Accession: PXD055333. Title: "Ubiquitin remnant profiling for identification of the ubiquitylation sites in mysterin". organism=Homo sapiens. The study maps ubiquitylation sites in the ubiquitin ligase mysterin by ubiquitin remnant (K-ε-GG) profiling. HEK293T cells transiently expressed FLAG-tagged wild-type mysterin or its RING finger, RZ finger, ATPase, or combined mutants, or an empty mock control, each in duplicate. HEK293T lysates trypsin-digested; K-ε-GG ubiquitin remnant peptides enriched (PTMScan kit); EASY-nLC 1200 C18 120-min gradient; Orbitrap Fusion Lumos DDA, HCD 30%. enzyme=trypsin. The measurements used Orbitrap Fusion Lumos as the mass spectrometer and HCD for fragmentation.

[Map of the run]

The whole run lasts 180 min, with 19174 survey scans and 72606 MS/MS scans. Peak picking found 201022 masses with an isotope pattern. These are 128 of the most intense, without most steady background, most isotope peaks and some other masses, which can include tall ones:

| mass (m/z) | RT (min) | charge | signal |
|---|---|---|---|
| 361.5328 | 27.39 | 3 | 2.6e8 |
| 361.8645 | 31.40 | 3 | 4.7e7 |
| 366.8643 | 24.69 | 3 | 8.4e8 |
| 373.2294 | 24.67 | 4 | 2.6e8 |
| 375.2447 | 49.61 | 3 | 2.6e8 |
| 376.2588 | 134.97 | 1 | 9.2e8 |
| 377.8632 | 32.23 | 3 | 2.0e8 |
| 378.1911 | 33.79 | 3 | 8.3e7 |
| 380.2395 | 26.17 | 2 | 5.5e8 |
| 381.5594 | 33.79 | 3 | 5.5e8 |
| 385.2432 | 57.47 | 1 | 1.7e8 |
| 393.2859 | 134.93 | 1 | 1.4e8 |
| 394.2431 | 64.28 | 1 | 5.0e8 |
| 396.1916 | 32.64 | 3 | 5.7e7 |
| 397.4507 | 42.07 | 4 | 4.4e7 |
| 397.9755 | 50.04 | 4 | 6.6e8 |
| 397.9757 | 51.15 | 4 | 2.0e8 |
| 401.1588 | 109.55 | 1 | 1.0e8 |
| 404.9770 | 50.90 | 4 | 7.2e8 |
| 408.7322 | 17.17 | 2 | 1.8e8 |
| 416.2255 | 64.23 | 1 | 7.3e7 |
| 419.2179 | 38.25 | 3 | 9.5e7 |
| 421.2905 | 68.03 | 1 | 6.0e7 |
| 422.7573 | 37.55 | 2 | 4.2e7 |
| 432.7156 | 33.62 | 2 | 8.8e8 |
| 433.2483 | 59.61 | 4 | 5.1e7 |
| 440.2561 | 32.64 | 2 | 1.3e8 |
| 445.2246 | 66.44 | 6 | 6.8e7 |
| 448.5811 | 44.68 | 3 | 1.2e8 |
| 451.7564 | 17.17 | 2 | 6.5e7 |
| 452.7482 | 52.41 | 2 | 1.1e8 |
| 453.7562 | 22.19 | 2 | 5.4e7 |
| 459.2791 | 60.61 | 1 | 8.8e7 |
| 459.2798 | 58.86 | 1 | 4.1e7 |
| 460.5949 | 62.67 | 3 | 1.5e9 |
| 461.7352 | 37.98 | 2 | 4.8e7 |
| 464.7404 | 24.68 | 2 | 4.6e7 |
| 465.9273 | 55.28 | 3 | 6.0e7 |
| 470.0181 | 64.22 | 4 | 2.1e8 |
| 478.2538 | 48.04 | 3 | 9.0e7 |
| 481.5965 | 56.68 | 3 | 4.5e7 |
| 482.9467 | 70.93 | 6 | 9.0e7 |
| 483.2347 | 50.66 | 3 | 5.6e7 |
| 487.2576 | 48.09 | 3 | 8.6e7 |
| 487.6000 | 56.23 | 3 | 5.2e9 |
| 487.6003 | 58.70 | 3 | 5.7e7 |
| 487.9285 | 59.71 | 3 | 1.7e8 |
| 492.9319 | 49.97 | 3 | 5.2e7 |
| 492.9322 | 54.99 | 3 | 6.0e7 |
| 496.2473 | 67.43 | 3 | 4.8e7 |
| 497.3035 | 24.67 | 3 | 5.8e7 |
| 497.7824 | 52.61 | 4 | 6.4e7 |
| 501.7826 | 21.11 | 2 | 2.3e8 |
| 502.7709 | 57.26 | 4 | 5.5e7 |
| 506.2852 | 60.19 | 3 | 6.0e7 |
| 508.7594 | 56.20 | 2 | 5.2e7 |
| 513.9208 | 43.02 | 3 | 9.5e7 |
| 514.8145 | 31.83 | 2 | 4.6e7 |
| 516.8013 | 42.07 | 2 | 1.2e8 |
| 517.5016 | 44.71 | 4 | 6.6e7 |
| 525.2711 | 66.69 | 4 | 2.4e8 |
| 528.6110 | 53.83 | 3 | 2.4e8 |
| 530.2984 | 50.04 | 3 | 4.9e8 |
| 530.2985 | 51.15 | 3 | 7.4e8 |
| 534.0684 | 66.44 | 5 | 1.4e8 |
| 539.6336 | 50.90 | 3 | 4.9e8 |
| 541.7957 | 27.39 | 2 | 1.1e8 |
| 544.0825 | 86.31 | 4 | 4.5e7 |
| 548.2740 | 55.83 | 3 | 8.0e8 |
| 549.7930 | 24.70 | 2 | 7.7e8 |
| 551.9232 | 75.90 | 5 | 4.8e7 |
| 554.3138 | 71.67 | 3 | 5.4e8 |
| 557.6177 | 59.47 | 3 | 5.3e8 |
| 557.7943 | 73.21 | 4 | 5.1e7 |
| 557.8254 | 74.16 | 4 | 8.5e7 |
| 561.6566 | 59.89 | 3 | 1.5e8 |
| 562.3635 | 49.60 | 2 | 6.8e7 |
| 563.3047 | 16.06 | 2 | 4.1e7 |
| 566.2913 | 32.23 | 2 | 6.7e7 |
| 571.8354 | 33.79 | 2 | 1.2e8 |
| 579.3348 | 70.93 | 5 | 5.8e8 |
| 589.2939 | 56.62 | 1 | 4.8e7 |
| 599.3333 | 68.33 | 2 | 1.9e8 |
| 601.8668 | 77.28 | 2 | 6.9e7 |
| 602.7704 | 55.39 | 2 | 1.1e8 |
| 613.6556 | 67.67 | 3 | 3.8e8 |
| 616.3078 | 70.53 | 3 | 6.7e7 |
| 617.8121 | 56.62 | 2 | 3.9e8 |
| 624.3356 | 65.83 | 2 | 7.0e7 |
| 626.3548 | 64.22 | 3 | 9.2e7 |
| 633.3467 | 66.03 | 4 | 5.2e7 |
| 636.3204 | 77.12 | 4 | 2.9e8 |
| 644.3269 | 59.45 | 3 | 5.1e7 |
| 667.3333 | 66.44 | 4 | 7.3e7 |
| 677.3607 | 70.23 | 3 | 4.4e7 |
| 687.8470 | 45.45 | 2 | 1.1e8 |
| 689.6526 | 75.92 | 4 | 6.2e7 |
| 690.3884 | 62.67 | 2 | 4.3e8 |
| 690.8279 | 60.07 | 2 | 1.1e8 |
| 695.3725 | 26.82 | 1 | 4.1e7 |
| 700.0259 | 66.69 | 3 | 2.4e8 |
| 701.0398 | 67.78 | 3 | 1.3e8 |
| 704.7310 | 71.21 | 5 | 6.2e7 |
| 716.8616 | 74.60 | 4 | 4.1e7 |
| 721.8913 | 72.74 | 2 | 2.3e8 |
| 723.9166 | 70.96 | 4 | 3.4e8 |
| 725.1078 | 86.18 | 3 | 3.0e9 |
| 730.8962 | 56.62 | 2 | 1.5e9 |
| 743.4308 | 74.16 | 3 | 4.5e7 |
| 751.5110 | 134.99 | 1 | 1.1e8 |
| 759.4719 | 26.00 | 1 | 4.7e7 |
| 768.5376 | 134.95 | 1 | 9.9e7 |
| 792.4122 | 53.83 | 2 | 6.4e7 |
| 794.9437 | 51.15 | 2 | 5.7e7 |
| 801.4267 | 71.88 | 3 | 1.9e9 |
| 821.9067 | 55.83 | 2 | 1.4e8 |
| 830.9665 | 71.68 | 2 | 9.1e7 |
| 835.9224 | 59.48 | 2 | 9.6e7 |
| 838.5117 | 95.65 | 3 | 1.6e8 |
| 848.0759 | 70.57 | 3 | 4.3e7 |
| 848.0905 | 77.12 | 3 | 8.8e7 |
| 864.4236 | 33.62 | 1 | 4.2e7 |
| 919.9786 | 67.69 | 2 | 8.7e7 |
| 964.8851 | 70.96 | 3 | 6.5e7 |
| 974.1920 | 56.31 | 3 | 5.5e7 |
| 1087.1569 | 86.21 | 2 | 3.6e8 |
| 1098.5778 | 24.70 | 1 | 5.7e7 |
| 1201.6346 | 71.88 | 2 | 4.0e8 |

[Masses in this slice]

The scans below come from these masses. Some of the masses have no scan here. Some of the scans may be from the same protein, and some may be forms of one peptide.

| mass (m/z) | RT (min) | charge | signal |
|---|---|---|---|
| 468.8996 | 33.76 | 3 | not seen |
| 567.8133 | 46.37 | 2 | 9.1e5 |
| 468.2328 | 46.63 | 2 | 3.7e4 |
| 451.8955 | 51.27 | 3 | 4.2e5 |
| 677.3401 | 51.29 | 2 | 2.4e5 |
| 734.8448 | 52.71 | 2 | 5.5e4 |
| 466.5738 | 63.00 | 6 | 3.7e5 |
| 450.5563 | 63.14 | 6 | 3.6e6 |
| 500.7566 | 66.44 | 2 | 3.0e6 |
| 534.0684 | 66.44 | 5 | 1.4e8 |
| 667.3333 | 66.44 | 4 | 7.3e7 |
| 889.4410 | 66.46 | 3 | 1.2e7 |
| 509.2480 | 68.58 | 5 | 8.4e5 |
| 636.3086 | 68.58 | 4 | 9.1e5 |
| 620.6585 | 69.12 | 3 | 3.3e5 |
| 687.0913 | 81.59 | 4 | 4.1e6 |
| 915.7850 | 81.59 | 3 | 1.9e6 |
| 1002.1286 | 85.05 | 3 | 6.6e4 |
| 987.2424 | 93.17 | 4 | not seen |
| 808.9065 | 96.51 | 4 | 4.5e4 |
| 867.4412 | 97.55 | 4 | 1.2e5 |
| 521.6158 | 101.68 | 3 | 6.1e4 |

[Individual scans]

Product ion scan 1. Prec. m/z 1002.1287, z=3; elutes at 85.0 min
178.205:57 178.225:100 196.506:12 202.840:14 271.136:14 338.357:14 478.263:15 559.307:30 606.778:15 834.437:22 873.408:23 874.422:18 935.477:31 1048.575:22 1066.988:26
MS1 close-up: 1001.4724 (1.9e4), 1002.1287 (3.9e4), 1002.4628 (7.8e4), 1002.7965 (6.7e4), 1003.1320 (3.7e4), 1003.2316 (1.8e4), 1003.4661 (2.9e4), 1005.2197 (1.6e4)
Fragment assignments: 559.307 [y5], 834.437 [y7], 935.477 [y8], 1048.575 [y9], 873.408 [b7]
Peptide call: AGEMELK[GG]PFNGEDYTC[Carbamidomethyl]ITFQPDLSK 0.60; else none of these 0.40
Source protein: DNA topoisomerase 2-alpha (TOP2A, P11388), if the peptide is right

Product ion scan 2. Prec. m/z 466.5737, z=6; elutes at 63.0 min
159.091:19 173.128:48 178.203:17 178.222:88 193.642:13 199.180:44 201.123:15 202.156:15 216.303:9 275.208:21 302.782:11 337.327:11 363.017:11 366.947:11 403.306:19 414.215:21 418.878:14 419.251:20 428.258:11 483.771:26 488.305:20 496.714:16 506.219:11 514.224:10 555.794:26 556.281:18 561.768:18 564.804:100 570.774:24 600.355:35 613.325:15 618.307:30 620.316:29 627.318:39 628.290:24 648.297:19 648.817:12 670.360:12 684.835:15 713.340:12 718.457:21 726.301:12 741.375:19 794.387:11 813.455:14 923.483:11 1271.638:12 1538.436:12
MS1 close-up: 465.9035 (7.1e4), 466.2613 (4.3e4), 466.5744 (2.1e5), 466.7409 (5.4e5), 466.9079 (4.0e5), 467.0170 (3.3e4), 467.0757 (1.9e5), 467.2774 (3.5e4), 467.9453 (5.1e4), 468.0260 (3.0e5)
Fragment assignments: 275.208 [y2], 403.306 [y3], 202.156 [y3²⁺], 718.457 [y6], 428.258 [y7²⁺], 564.804 [y10²⁺], 923.483 [b7], 627.318 [b10²⁺], 741.375 [b12²⁺], 556.281 [b14³⁺], 193.642 [y3-NH3²⁺], 419.251 [y7-H2O²⁺], 483.771 [y8-H2O²⁺], 555.794 [y10-H2O²⁺], 620.316 [y11-NH3²⁺], 618.307 [b10-H2O²⁺], 199.180 [a2], 173.128 [SL-CO internal], 201.123 [SL internal], 159.091 [W immonium]
Peptide call: LIQFHFHWGSLDGQGSEHTVDKKK 0.90
Source protein: Carbonic anhydrase 2 (CA2, P00918)

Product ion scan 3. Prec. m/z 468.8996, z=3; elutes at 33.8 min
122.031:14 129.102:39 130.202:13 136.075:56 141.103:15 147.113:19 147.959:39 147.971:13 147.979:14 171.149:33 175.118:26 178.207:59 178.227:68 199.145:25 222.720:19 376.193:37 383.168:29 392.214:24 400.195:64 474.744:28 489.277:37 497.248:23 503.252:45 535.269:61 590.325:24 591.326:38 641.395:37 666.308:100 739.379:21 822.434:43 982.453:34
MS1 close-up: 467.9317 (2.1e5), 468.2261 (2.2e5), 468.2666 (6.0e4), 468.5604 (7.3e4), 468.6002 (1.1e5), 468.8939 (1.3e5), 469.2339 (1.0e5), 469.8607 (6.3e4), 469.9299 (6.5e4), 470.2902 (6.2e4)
Fragment assignments: 175.118 [y1], 535.269 [y4], 666.308 [y5], 503.252 [y7²⁺], 400.195 [b3], 497.248 [b4], 739.379 [b5], 383.168 [b3-NH3]
Peptide call: QRDPK[GG]MSC[Carbamidomethyl]IR 0.98
Source protein: DNA topoisomerase 2-alpha (TOP2A, P11388)

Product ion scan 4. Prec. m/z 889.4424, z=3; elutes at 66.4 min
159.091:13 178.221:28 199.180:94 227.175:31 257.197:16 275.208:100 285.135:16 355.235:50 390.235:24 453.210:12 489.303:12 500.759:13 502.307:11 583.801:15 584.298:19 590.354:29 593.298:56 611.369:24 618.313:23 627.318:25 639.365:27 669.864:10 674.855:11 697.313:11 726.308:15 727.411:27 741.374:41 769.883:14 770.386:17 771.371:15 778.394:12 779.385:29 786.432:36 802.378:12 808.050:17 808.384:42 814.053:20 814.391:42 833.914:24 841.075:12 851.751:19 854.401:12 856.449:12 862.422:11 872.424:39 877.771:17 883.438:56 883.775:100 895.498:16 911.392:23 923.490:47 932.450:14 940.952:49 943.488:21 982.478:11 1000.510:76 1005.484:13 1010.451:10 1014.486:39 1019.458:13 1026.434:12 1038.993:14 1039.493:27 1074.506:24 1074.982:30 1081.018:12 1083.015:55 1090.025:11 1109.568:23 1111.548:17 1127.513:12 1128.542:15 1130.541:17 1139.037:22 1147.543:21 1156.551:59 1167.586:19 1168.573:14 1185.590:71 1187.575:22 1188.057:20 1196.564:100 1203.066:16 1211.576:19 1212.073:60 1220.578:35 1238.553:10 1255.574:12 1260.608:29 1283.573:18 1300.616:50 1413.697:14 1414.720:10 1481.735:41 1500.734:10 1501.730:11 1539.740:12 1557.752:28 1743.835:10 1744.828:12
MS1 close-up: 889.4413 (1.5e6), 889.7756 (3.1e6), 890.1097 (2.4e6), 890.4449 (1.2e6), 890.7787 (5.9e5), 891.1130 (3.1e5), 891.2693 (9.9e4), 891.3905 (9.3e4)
Compared with scan 2, this peptide measures about 128.09 Da lighter. Recurring here: scan 2's b7, b10²⁺, b12²⁺ and y2. Shifted by that mass, divided by the ion's charge: scan 2's y6 to 590.354 (y5 here), y10²⁺ to 500.759 (y9²⁺ here).
Fragment assignments: 275.208 [y2], 390.235 [y3], 489.303 [y4], 590.354 [y5], 727.411 [y6], 856.449 [y7], 943.488 [y8], 1000.510 [y9], 500.759 [y9²⁺], 1185.590 [y11], 593.298 [y11²⁺], 1300.616 [y12], 1413.697 [y13], 1500.734 [y14], 1557.752 [y15], 779.385 [y15²⁺], 1743.835 [y16], 872.424 [y16²⁺], 940.952 [y17²⁺], 1014.486 [y18²⁺], 1083.015 [y19²⁺], 1156.551 [y20²⁺], 771.371 [y20³⁺], 1220.578 [y21²⁺], 814.053 [y21³⁺], 851.751 [y22³⁺], 227.175 [b2], 355.235 [b3], 502.307 [b4], 639.365 [b5], 786.432 [b6], 923.490 [b7], 1109.568 [b8], 583.801 [b9²⁺], 627.318 [b10²⁺], 1481.735 [b12], 741.374 [b12²⁺], 769.883 [b13²⁺], 833.914 [b14²⁺], 862.422 [b15²⁺], 1038.993 [b18²⁺], 1196.564 [b21²⁺], 1260.608 [b22²⁺], 257.197 [y2-H2O], 1111.548 [y10-NH3], 1167.586 [y11-H2O], 1168.573 [y11-NH3], 584.298 [y11-H2O²⁺], 1539.740 [y15-H2O], 1005.484 [y18-H2O²⁺], 1074.506 [y19-NH3²⁺], 1147.543 [y20-H2O²⁺], 1211.576 [y21-H2O²⁺], 1212.073 [y21-NH3²⁺], 618.313 [b10-H2O²⁺], 674.855 [b11-H2O²⁺], 1130.541 [b20-NH3²⁺], 1188.057 [b21-NH3²⁺], 199.180 [a2], 611.369 [a5], 895.498 [a7], 883.438 [parent-H2O³⁺], 883.775 [parent-NH3³⁺], 285.135 [FH internal], 453.210 [HTVD internal], 159.091 [W immonium], 770.386 [b13²⁺+i], 814.391 [y21³⁺+i], 1039.493 [b18²⁺+i], 1501.730 [y14+i], 1744.828 [y16+i]
Peptide call: LIQFHFHWGSLDGQGSEHTVDKK 0.99
Source protein: Carbonic anhydrase 2 (CA2, P00918)

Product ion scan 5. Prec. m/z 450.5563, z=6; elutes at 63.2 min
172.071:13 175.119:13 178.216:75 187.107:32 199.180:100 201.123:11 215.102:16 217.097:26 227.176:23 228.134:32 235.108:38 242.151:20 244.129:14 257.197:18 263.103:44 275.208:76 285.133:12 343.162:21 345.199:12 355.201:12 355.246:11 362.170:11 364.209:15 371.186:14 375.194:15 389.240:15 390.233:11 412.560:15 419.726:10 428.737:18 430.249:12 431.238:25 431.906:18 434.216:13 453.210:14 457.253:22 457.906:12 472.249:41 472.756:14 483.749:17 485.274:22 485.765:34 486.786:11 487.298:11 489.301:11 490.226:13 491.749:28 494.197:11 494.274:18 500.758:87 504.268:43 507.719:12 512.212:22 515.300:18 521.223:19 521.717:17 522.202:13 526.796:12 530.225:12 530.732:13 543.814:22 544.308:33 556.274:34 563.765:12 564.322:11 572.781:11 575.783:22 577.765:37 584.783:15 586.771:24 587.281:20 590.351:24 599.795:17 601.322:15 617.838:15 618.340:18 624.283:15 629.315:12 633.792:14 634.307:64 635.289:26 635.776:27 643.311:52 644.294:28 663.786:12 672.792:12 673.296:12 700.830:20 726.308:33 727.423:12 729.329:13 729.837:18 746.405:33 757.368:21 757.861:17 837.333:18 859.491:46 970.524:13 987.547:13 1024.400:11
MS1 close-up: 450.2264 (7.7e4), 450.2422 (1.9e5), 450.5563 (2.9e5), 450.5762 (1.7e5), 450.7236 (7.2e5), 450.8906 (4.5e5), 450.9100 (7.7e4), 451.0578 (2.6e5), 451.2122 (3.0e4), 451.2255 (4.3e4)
Relative to scan 4, this peptide measures about 31.99 Da heavier. The peaks in common include scan 4's b2, y2, y3, y4, y5, y6 and y9²⁺. Shifted by that mass, divided by the ion's charge: that scan's b9²⁺ to 599.795, b10²⁺ to 643.311, b12²⁺ to 757.368.
Fragment assignments: 275.208 [y2], 390.233 [y3], 489.301 [y4], 590.351 [y5], 727.423 [y6], 364.209 [y6²⁺], 428.737 [y7²⁺], 472.249 [y8²⁺], 500.758 [y9²⁺], 434.216 [y12³⁺], 227.176 [b2], 599.795 [b9²⁺], 643.311 [b10²⁺], 757.368 [b12²⁺], 257.197 [y2-H2O], 187.107 [y3-NH3²⁺], 355.201 [y6-H2O²⁺], 419.726 [y7-H2O²⁺], 491.749 [y9-H2O²⁺], 556.274 [y10-NH3²⁺], 584.783 [y11-NH3²⁺], 485.274 [b4-NH3], 634.307 [b10-H2O²⁺], 199.180 [a2], 453.210 [HTVD internal]
Peptide call: LIQFHFHW[Dioxidation]GSLDGQGSEHTVDKK 0.80; else none of these 0.20
Source protein: Carbonic anhydrase 2 (CA2, P00918), if the peptide is right

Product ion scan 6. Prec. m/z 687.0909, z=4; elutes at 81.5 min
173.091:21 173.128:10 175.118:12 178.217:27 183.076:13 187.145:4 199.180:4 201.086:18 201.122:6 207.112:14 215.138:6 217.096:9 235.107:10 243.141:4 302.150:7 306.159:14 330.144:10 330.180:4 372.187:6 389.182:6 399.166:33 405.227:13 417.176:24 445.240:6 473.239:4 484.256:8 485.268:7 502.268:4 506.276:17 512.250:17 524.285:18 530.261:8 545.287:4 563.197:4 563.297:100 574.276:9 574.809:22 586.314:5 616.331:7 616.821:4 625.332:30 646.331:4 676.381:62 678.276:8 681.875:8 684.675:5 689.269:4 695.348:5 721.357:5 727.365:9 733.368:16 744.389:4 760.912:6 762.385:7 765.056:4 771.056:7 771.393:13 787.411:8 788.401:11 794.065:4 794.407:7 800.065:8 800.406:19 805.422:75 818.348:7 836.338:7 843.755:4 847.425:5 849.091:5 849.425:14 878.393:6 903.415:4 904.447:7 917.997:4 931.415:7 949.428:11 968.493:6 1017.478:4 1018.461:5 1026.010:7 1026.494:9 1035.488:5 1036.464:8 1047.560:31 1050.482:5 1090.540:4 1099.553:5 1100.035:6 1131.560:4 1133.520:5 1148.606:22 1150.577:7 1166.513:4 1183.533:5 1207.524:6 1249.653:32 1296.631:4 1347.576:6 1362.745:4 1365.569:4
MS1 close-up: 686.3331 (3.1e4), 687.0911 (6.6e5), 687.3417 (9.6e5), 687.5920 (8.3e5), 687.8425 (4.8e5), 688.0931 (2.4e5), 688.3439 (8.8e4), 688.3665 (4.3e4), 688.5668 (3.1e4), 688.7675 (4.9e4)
Fragment assignments: 175.118 [y1], 306.159 [y2], 405.227 [y3], 506.276 [y4], 563.297 [y5], 676.381 [y6], 805.422 [y7], 1047.560 [y8], 524.285 [y8²⁺], 1148.606 [y9], 574.809 [y9²⁺], 1249.653 [y10], 625.332 [y10²⁺], 1362.745 [y11], 681.875 [y11²⁺], 760.912 [y13²⁺], 904.447 [y16²⁺], 968.493 [y17²⁺], 1026.010 [y18²⁺], 1099.553 [y19²⁺], 733.368 [y19³⁺], 771.056 [y20³⁺], 800.065 [y21³⁺], 849.091 [y22³⁺], 201.086 [b2], 695.348 [b6], 1035.488 [b18²⁺], 545.287 [y5-H2O], 330.180 [y6-NH3²⁺], 787.411 [y7-H2O], 788.401 [y7-NH3], 616.331 [y10-H2O²⁺], 616.821 [y10-NH3²⁺], 1090.540 [y19-H2O²⁺], 183.076 [b2-H2O], 330.144 [b3-H2O], 417.176 [b4-H2O], 530.261 [b5-H2O], 1036.464 [b9-NH3], 1207.524 [b11-H2O], 1026.494 [b18-H2O²⁺], 173.091 [a2], 173.128 [SL-CO internal], 187.145 [TI-CO internal], 201.122 [SL internal], 207.112 [FS-CO internal], 215.138 [TI internal], 217.096 [FS-H2O internal], 235.107 [FS internal], 372.187 [K[GG]E internal], 445.240 [TTK[GG] internal], 473.239 [TK[GG]E internal], 485.268 [K[GG]EL internal], 771.393 [y20³⁺+i], 800.406 [y21³⁺+i], 849.425 [y22³⁺+i]
Peptide call: EAFSLFDKDGDGTITTK[GG]ELGTVMR 0.99
Source protein: Calmodulin-1 (CALM1, P0DP23)

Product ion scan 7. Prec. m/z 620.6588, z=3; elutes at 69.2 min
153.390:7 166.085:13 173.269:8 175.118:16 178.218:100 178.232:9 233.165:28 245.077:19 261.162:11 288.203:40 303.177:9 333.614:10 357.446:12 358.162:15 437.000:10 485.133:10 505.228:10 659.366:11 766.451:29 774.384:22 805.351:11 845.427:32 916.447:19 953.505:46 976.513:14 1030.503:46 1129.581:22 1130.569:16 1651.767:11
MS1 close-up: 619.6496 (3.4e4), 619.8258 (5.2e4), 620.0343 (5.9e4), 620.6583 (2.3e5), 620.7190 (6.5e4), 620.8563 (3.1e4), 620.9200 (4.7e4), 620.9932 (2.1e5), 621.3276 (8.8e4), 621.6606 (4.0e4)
Fragment assignments: 175.118 [y1], 303.177 [y2], 659.366 [y4], 774.384 [y5], 845.427 [y6], 916.447 [y7], 1030.503 [y8], 1129.581 [y9], 261.162 [b2], 505.228 [b4], 233.165 [a2], 358.162 [DEI internal]
Peptide call: IFDEILVNAADNK[GG]QR 0.99
Source protein: DNA topoisomerase 2-alpha (TOP2A, P11388) (or a close relative)

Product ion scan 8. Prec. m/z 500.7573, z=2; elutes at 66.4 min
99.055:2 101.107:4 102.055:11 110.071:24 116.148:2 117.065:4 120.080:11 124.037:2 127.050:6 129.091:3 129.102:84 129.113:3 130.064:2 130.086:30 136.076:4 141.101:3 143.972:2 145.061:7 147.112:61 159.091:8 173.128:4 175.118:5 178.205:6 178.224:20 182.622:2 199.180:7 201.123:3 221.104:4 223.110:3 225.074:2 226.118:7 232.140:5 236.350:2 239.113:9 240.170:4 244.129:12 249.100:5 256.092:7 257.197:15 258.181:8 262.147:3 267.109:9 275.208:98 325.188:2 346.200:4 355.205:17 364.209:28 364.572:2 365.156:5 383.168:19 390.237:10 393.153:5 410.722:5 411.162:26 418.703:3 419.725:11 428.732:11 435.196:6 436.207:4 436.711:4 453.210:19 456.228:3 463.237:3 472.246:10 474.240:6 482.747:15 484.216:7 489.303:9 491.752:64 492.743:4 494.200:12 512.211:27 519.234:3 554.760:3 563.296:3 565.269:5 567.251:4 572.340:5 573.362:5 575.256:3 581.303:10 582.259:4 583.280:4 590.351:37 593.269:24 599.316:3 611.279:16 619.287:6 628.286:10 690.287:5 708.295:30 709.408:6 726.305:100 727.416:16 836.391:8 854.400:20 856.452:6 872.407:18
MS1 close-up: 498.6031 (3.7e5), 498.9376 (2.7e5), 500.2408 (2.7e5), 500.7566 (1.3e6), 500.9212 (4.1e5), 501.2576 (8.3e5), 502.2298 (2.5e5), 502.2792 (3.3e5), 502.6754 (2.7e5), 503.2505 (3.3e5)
Compared with scan 4, this peptide measures about 1665.81 Da lighter. The two peak together, so the shorter may have broken off the longer in the ion source. The peaks in common include that scan's y2, y3, y4, y5, y6 and y7.
Fragment assignments: 147.112 [y1], 275.208 [y2], 390.237 [y3], 489.303 [y4], 590.351 [y5], 727.416 [y6], 364.209 [y6²⁺], 856.452 [y7], 428.732 [y7²⁺], 472.246 [y8²⁺], 145.061 [b2], 411.162 [b4], 512.211 [b5], 611.279 [b6], 726.305 [b7], 854.400 [b8], 129.102 [y1-H2O], 130.086 [y1-NH3], 257.197 [y2-H2O], 258.181 [y2-NH3], 572.340 [y5-H2O], 355.205 [y6-H2O²⁺], 419.725 [y7-H2O²⁺], 463.237 [y8-H2O²⁺], 127.050 [b2-H2O], 256.092 [b3-H2O], 393.153 [b4-H2O], 494.200 [b5-H2O], 593.269 [b6-H2O], 708.295 [b7-H2O], 836.391 [b8-H2O], 418.703 [b8-H2O²⁺], 117.065 [a2], 383.168 [a4], 484.216 [a5], 583.280 [a6], 491.752 [parent-H2O²⁺], 173.128 [TV-CO internal], 201.123 [TV internal], 221.104 [HT-H2O internal], 239.113 [HT internal], 244.129 [DK internal], 249.100 [EH-H2O internal], 267.109 [EH internal], 453.210 [HTVD internal], 101.107 [K immonium], 102.055 [E immonium], 110.071 [H immonium]
Peptide call: GSEHTVDKK 0.99
Source protein: Carbonic anhydrase 2 (CA2, P00918)

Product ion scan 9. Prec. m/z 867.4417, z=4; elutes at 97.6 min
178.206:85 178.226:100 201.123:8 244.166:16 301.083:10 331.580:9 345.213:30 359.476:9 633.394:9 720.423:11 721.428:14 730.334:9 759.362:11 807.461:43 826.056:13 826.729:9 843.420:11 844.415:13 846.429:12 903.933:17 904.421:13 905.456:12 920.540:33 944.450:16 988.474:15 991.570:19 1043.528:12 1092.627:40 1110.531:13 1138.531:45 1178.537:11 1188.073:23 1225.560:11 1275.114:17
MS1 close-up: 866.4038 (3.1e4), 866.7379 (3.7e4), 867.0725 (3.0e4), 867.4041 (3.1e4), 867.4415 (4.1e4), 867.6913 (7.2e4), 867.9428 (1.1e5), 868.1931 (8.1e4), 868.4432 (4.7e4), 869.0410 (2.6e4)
Fragment assignments: 244.166 [y2], 345.213 [y3], 720.423 [y6], 807.461 [y7], 920.540 [y8], 991.570 [y9], 1092.627 [y10], 944.450 [b7], 1043.528 [b8], 846.429 [b13²⁺], 903.933 [b14²⁺], 1138.531 [b19²⁺], 759.362 [b19³⁺], 1188.073 [b20²⁺], 826.056 [b21³⁺], 201.123 [VT internal]
Peptide call: MK[GG]DNDLLVSELYRDPAEDGVTALSVYLTPK 0.90
Source protein: SH3KBP1-binding protein 1 (SHKBP1, Q8TBC3)

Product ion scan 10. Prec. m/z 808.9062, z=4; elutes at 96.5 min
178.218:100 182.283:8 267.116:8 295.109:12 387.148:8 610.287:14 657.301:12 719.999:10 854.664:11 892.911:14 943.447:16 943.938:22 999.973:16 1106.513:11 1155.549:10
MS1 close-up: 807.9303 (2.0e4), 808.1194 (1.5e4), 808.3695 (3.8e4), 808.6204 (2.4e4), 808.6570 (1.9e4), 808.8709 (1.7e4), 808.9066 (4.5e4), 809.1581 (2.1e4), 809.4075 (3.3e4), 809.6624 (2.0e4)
Fragment assignments: 892.911 [y15²⁺], 943.447 [y16²⁺], 999.973 [y17²⁺], 295.109 [b2], 267.116 [a2]
Peptide call: MYVPALIFGQLLTSSNYDDDEK[GG]KVTGGR at M+1 0.30; else MYVPALIFGQLLTSSNYDDDEKK[GG]VTGGR at M+1 0.30; else none of these 0.40
Source protein: DNA topoisomerase 2-alpha (TOP2A, P11388), if the peptide is right

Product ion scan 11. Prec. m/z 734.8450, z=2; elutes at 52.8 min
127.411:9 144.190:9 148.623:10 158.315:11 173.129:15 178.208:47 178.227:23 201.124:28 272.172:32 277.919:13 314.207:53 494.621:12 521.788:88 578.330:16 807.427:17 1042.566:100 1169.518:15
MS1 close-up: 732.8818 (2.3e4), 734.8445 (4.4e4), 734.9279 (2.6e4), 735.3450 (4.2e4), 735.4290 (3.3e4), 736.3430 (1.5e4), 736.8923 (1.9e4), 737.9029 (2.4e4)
Fragment assignments: 272.172 [y2], 1169.518 [y10]
Peptide call: GK[GG]SADFTNFDPR 0.50; else none of these 0.50
Source protein: Carbonic anhydrase 2 (CA2, P00918), if the peptide is right

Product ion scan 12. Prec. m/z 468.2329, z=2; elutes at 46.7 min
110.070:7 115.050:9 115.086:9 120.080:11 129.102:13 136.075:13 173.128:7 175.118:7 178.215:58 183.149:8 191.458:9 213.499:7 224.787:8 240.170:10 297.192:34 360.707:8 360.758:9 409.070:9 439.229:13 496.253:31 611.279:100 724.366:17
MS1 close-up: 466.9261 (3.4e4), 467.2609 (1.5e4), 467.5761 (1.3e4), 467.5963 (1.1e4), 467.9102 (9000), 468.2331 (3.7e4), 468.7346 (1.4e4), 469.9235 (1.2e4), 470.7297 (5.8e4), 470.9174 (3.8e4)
Fragment assignments: 175.118 [y1], 439.229 [y3], 496.253 [y4], 611.279 [y5], 724.366 [y6], 115.050 [b2], 136.075 [Y immonium]
Peptide call: GGPLDGTYR 0.99
Source protein: Carbonic anhydrase 2 (CA2, P00918)

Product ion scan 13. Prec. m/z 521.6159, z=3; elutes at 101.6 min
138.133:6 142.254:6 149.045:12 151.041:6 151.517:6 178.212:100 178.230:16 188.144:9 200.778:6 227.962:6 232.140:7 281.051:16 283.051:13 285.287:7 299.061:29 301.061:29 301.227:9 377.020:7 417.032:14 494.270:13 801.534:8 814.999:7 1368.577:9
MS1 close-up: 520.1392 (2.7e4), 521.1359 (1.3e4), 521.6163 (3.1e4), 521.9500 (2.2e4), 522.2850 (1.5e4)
Fragment assignments: no ion series assigned
Peptide call: unidentified

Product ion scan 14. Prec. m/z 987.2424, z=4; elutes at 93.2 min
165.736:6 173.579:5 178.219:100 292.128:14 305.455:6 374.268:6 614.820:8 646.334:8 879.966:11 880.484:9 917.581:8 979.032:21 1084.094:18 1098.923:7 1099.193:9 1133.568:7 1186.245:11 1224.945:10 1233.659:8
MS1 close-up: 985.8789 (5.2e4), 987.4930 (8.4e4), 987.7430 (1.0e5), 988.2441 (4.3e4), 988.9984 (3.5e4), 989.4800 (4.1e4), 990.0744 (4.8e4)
Fragment assignments: 646.334 [y11²⁺], 879.966 [y16²⁺], 979.032 [y18²⁺], 1084.094 [y20²⁺], 1233.659 [y22²⁺], 292.128 [b3]
Peptide call: SGFVFDYEYDWAGK[GG]PLPTPIGTVHTDLPSQPQLR 0.60; else none of these 0.40
Source protein: Casein kinase I isoform gamma-2 (CSNK1G2, P78368), if the peptide is right

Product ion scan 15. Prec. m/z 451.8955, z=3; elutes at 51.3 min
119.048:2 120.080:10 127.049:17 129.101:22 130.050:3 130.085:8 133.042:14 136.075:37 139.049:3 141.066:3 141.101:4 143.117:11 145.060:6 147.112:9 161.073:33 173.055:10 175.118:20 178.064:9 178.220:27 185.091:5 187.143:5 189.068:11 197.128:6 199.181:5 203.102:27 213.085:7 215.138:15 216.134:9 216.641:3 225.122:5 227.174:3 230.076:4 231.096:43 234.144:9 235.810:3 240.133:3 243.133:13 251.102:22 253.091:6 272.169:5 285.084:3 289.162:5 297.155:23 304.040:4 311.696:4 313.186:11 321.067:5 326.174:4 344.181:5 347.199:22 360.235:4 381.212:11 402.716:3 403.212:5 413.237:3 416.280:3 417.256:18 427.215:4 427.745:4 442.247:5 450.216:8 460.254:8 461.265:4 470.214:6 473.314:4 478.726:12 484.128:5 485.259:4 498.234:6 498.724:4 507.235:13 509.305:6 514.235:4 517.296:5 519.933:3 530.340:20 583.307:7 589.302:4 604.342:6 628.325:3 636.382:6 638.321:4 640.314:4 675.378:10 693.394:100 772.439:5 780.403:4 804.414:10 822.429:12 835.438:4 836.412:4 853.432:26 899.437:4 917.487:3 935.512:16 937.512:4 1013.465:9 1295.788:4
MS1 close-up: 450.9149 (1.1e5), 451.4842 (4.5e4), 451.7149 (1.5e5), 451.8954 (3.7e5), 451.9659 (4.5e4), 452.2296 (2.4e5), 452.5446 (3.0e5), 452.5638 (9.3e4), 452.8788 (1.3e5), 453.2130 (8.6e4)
Fragment assignments: 147.112 [y1], 234.144 [y2], 381.212 [y3], 509.305 [y4], 693.394 [y6], 347.199 [y6²⁺], 822.429 [y7], 935.512 [y8], 583.307 [y10²⁺], 189.068 [b2], 129.101 [y1-H2O], 130.085 [y1-NH3], 216.134 [y2-H2O], 675.378 [y6-H2O], 804.414 [y7-H2O], 402.716 [y7-H2O²⁺], 403.212 [y7-NH3²⁺], 640.314 [y11-NH3²⁺], 514.235 [b5-H2O], 478.726 [b9-NH3²⁺], 161.073 [a2], 313.186 [PSK internal], 344.181 [TEL internal], 427.215 [LEPS internal], 460.254 [PSKF internal], 120.080 [F immonium]
Peptide call: GMTELEPSKFSK 0.99
Source protein: Zinc transporter ZIP10 (SLC39A10, Q9ULF5)

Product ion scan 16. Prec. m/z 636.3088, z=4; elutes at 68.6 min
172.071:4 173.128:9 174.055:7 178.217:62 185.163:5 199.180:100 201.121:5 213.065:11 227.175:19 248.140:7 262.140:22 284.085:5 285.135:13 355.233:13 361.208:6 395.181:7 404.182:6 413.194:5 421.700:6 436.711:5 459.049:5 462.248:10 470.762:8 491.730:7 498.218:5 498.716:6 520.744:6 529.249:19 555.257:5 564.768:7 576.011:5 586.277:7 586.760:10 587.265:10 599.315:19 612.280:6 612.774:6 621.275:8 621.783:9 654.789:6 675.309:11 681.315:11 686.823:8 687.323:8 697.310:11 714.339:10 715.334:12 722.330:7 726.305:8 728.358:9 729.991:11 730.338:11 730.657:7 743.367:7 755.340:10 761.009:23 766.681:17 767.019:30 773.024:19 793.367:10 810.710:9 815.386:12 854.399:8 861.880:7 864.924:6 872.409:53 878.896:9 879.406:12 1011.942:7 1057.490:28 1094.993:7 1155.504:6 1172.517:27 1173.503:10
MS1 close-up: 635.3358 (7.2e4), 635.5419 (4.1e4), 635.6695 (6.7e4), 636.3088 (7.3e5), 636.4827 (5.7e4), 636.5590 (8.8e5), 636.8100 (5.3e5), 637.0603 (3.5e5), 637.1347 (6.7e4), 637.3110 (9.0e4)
Against scan 4, this peptide measures about 124.10 Da lighter. Recurring here: that scan's b2 and b3. Moved by the same mass, divided by the ion's charge: scan 4's y17²⁺ to 878.896 (y16²⁺ here).
Fragment assignments: 262.140 [y2], 361.208 [y3], 599.315 [y5], 728.358 [y6], 815.386 [y7], 872.409 [y8], 436.711 [y8²⁺], 1057.490 [y10], 529.249 [y10²⁺], 1172.517 [y11], 586.760 [y11²⁺], 686.823 [y13²⁺], 715.334 [y14²⁺], 878.896 [y16²⁺], 227.175 [b2], 355.233 [b3], 743.367 [b12²⁺], 854.399 [y8-H2O], 491.730 [y9-H2O²⁺], 199.180 [a2], 173.128 [SL-CO internal], 201.121 [SL internal], 285.135 [FH internal], 413.194 [QFH internal], 587.265 [y11²⁺+i], 687.323 [y13²⁺+i], 879.406 [y16²⁺+i]
Peptide call: LIQFHFHW[Trp->Kynurenin]GSLDGQGSEHTVDK 0.85; else none of these 0.15
Source protein: Carbonic anhydrase 2 (CA2, P00918)

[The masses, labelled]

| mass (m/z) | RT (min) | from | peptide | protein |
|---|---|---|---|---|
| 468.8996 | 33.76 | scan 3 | QRDPK[GG]MSC[Carbamidomethyl]IR | TOP2A |
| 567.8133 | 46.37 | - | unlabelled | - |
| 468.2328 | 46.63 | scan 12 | GGPLDGTYR | CA2 |
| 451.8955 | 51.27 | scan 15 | GMTELEPSKFSK | SLC39A10 |
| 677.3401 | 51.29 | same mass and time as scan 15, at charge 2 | GMTELEPSKFSK | SLC39A10 |
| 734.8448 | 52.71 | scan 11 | GK[GG]SADFTNFDPR (uncertain) | CA2, if the peptide is right |
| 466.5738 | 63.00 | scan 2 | LIQFHFHWGSLDGQGSEHTVDKKK | CA2 |
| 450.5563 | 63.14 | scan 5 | LIQFHFHW[Dioxidation]GSLDGQGSEHTVDKK (uncertain) | CA2, if the peptide is right |
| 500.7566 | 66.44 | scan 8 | GSEHTVDKK | CA2 |
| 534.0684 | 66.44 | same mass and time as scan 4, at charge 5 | LIQFHFHWGSLDGQGSEHTVDKK | CA2 |
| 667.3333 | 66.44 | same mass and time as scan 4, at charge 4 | LIQFHFHWGSLDGQGSEHTVDKK | CA2 |
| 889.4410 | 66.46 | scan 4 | LIQFHFHWGSLDGQGSEHTVDKK | CA2 |
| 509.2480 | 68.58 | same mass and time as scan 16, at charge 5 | LIQFHFHW[Trp->Kynurenin]GSLDGQGSEHTVDK | CA2 |
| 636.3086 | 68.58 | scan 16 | LIQFHFHW[Trp->Kynurenin]GSLDGQGSEHTVDK | CA2 |
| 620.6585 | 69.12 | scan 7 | IFDEILVNAADNK[GG]QR | TOP2A (or a close relative) |
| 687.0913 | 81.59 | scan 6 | EAFSLFDKDGDGTITTK[GG]ELGTVMR | CALM1 |
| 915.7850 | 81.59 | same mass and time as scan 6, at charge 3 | EAFSLFDKDGDGTITTK[GG]ELGTVMR | CALM1 |
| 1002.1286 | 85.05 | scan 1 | AGEMELK[GG]PFNGEDYTC[Carbamidomethyl]ITFQPDLSK (uncertain) | TOP2A, if the peptide is right |
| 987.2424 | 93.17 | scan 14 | SGFVFDYEYDWAGK[GG]PLPTPIGTVHTDLPSQPQLR (uncertain) | CSNK1G2, if the peptide is right |
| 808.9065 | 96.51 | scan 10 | MYVPALIFGQLLTSSNYDDDEK[GG]KVTGGR at M+1 (only a guess) | TOP2A, if the peptide is right |
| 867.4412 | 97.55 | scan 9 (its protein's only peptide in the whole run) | MK[GG]DNDLLVSELYRDPAEDGVTALSVYLTPK | SHKBP1 (rests on one peptide) |
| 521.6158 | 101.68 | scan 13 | unlabelled | - |

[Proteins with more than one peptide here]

- Scans 2, 4, 8, 12 and 16: 5 peptides of Carbonic anhydrase 2 (CA2, P00918). These scans cover residues 81-113 of its 260 residues. Scans 5 and 11 may belong here too.
- Scans 3 and 7: 2 peptides of DNA topoisomerase 2-alpha (TOP2A, P11388). These scans cover residues 84-106 of its 1531 residues. 1 of the peptides could also come from a close relative. Scans 1 and 10 may belong here too.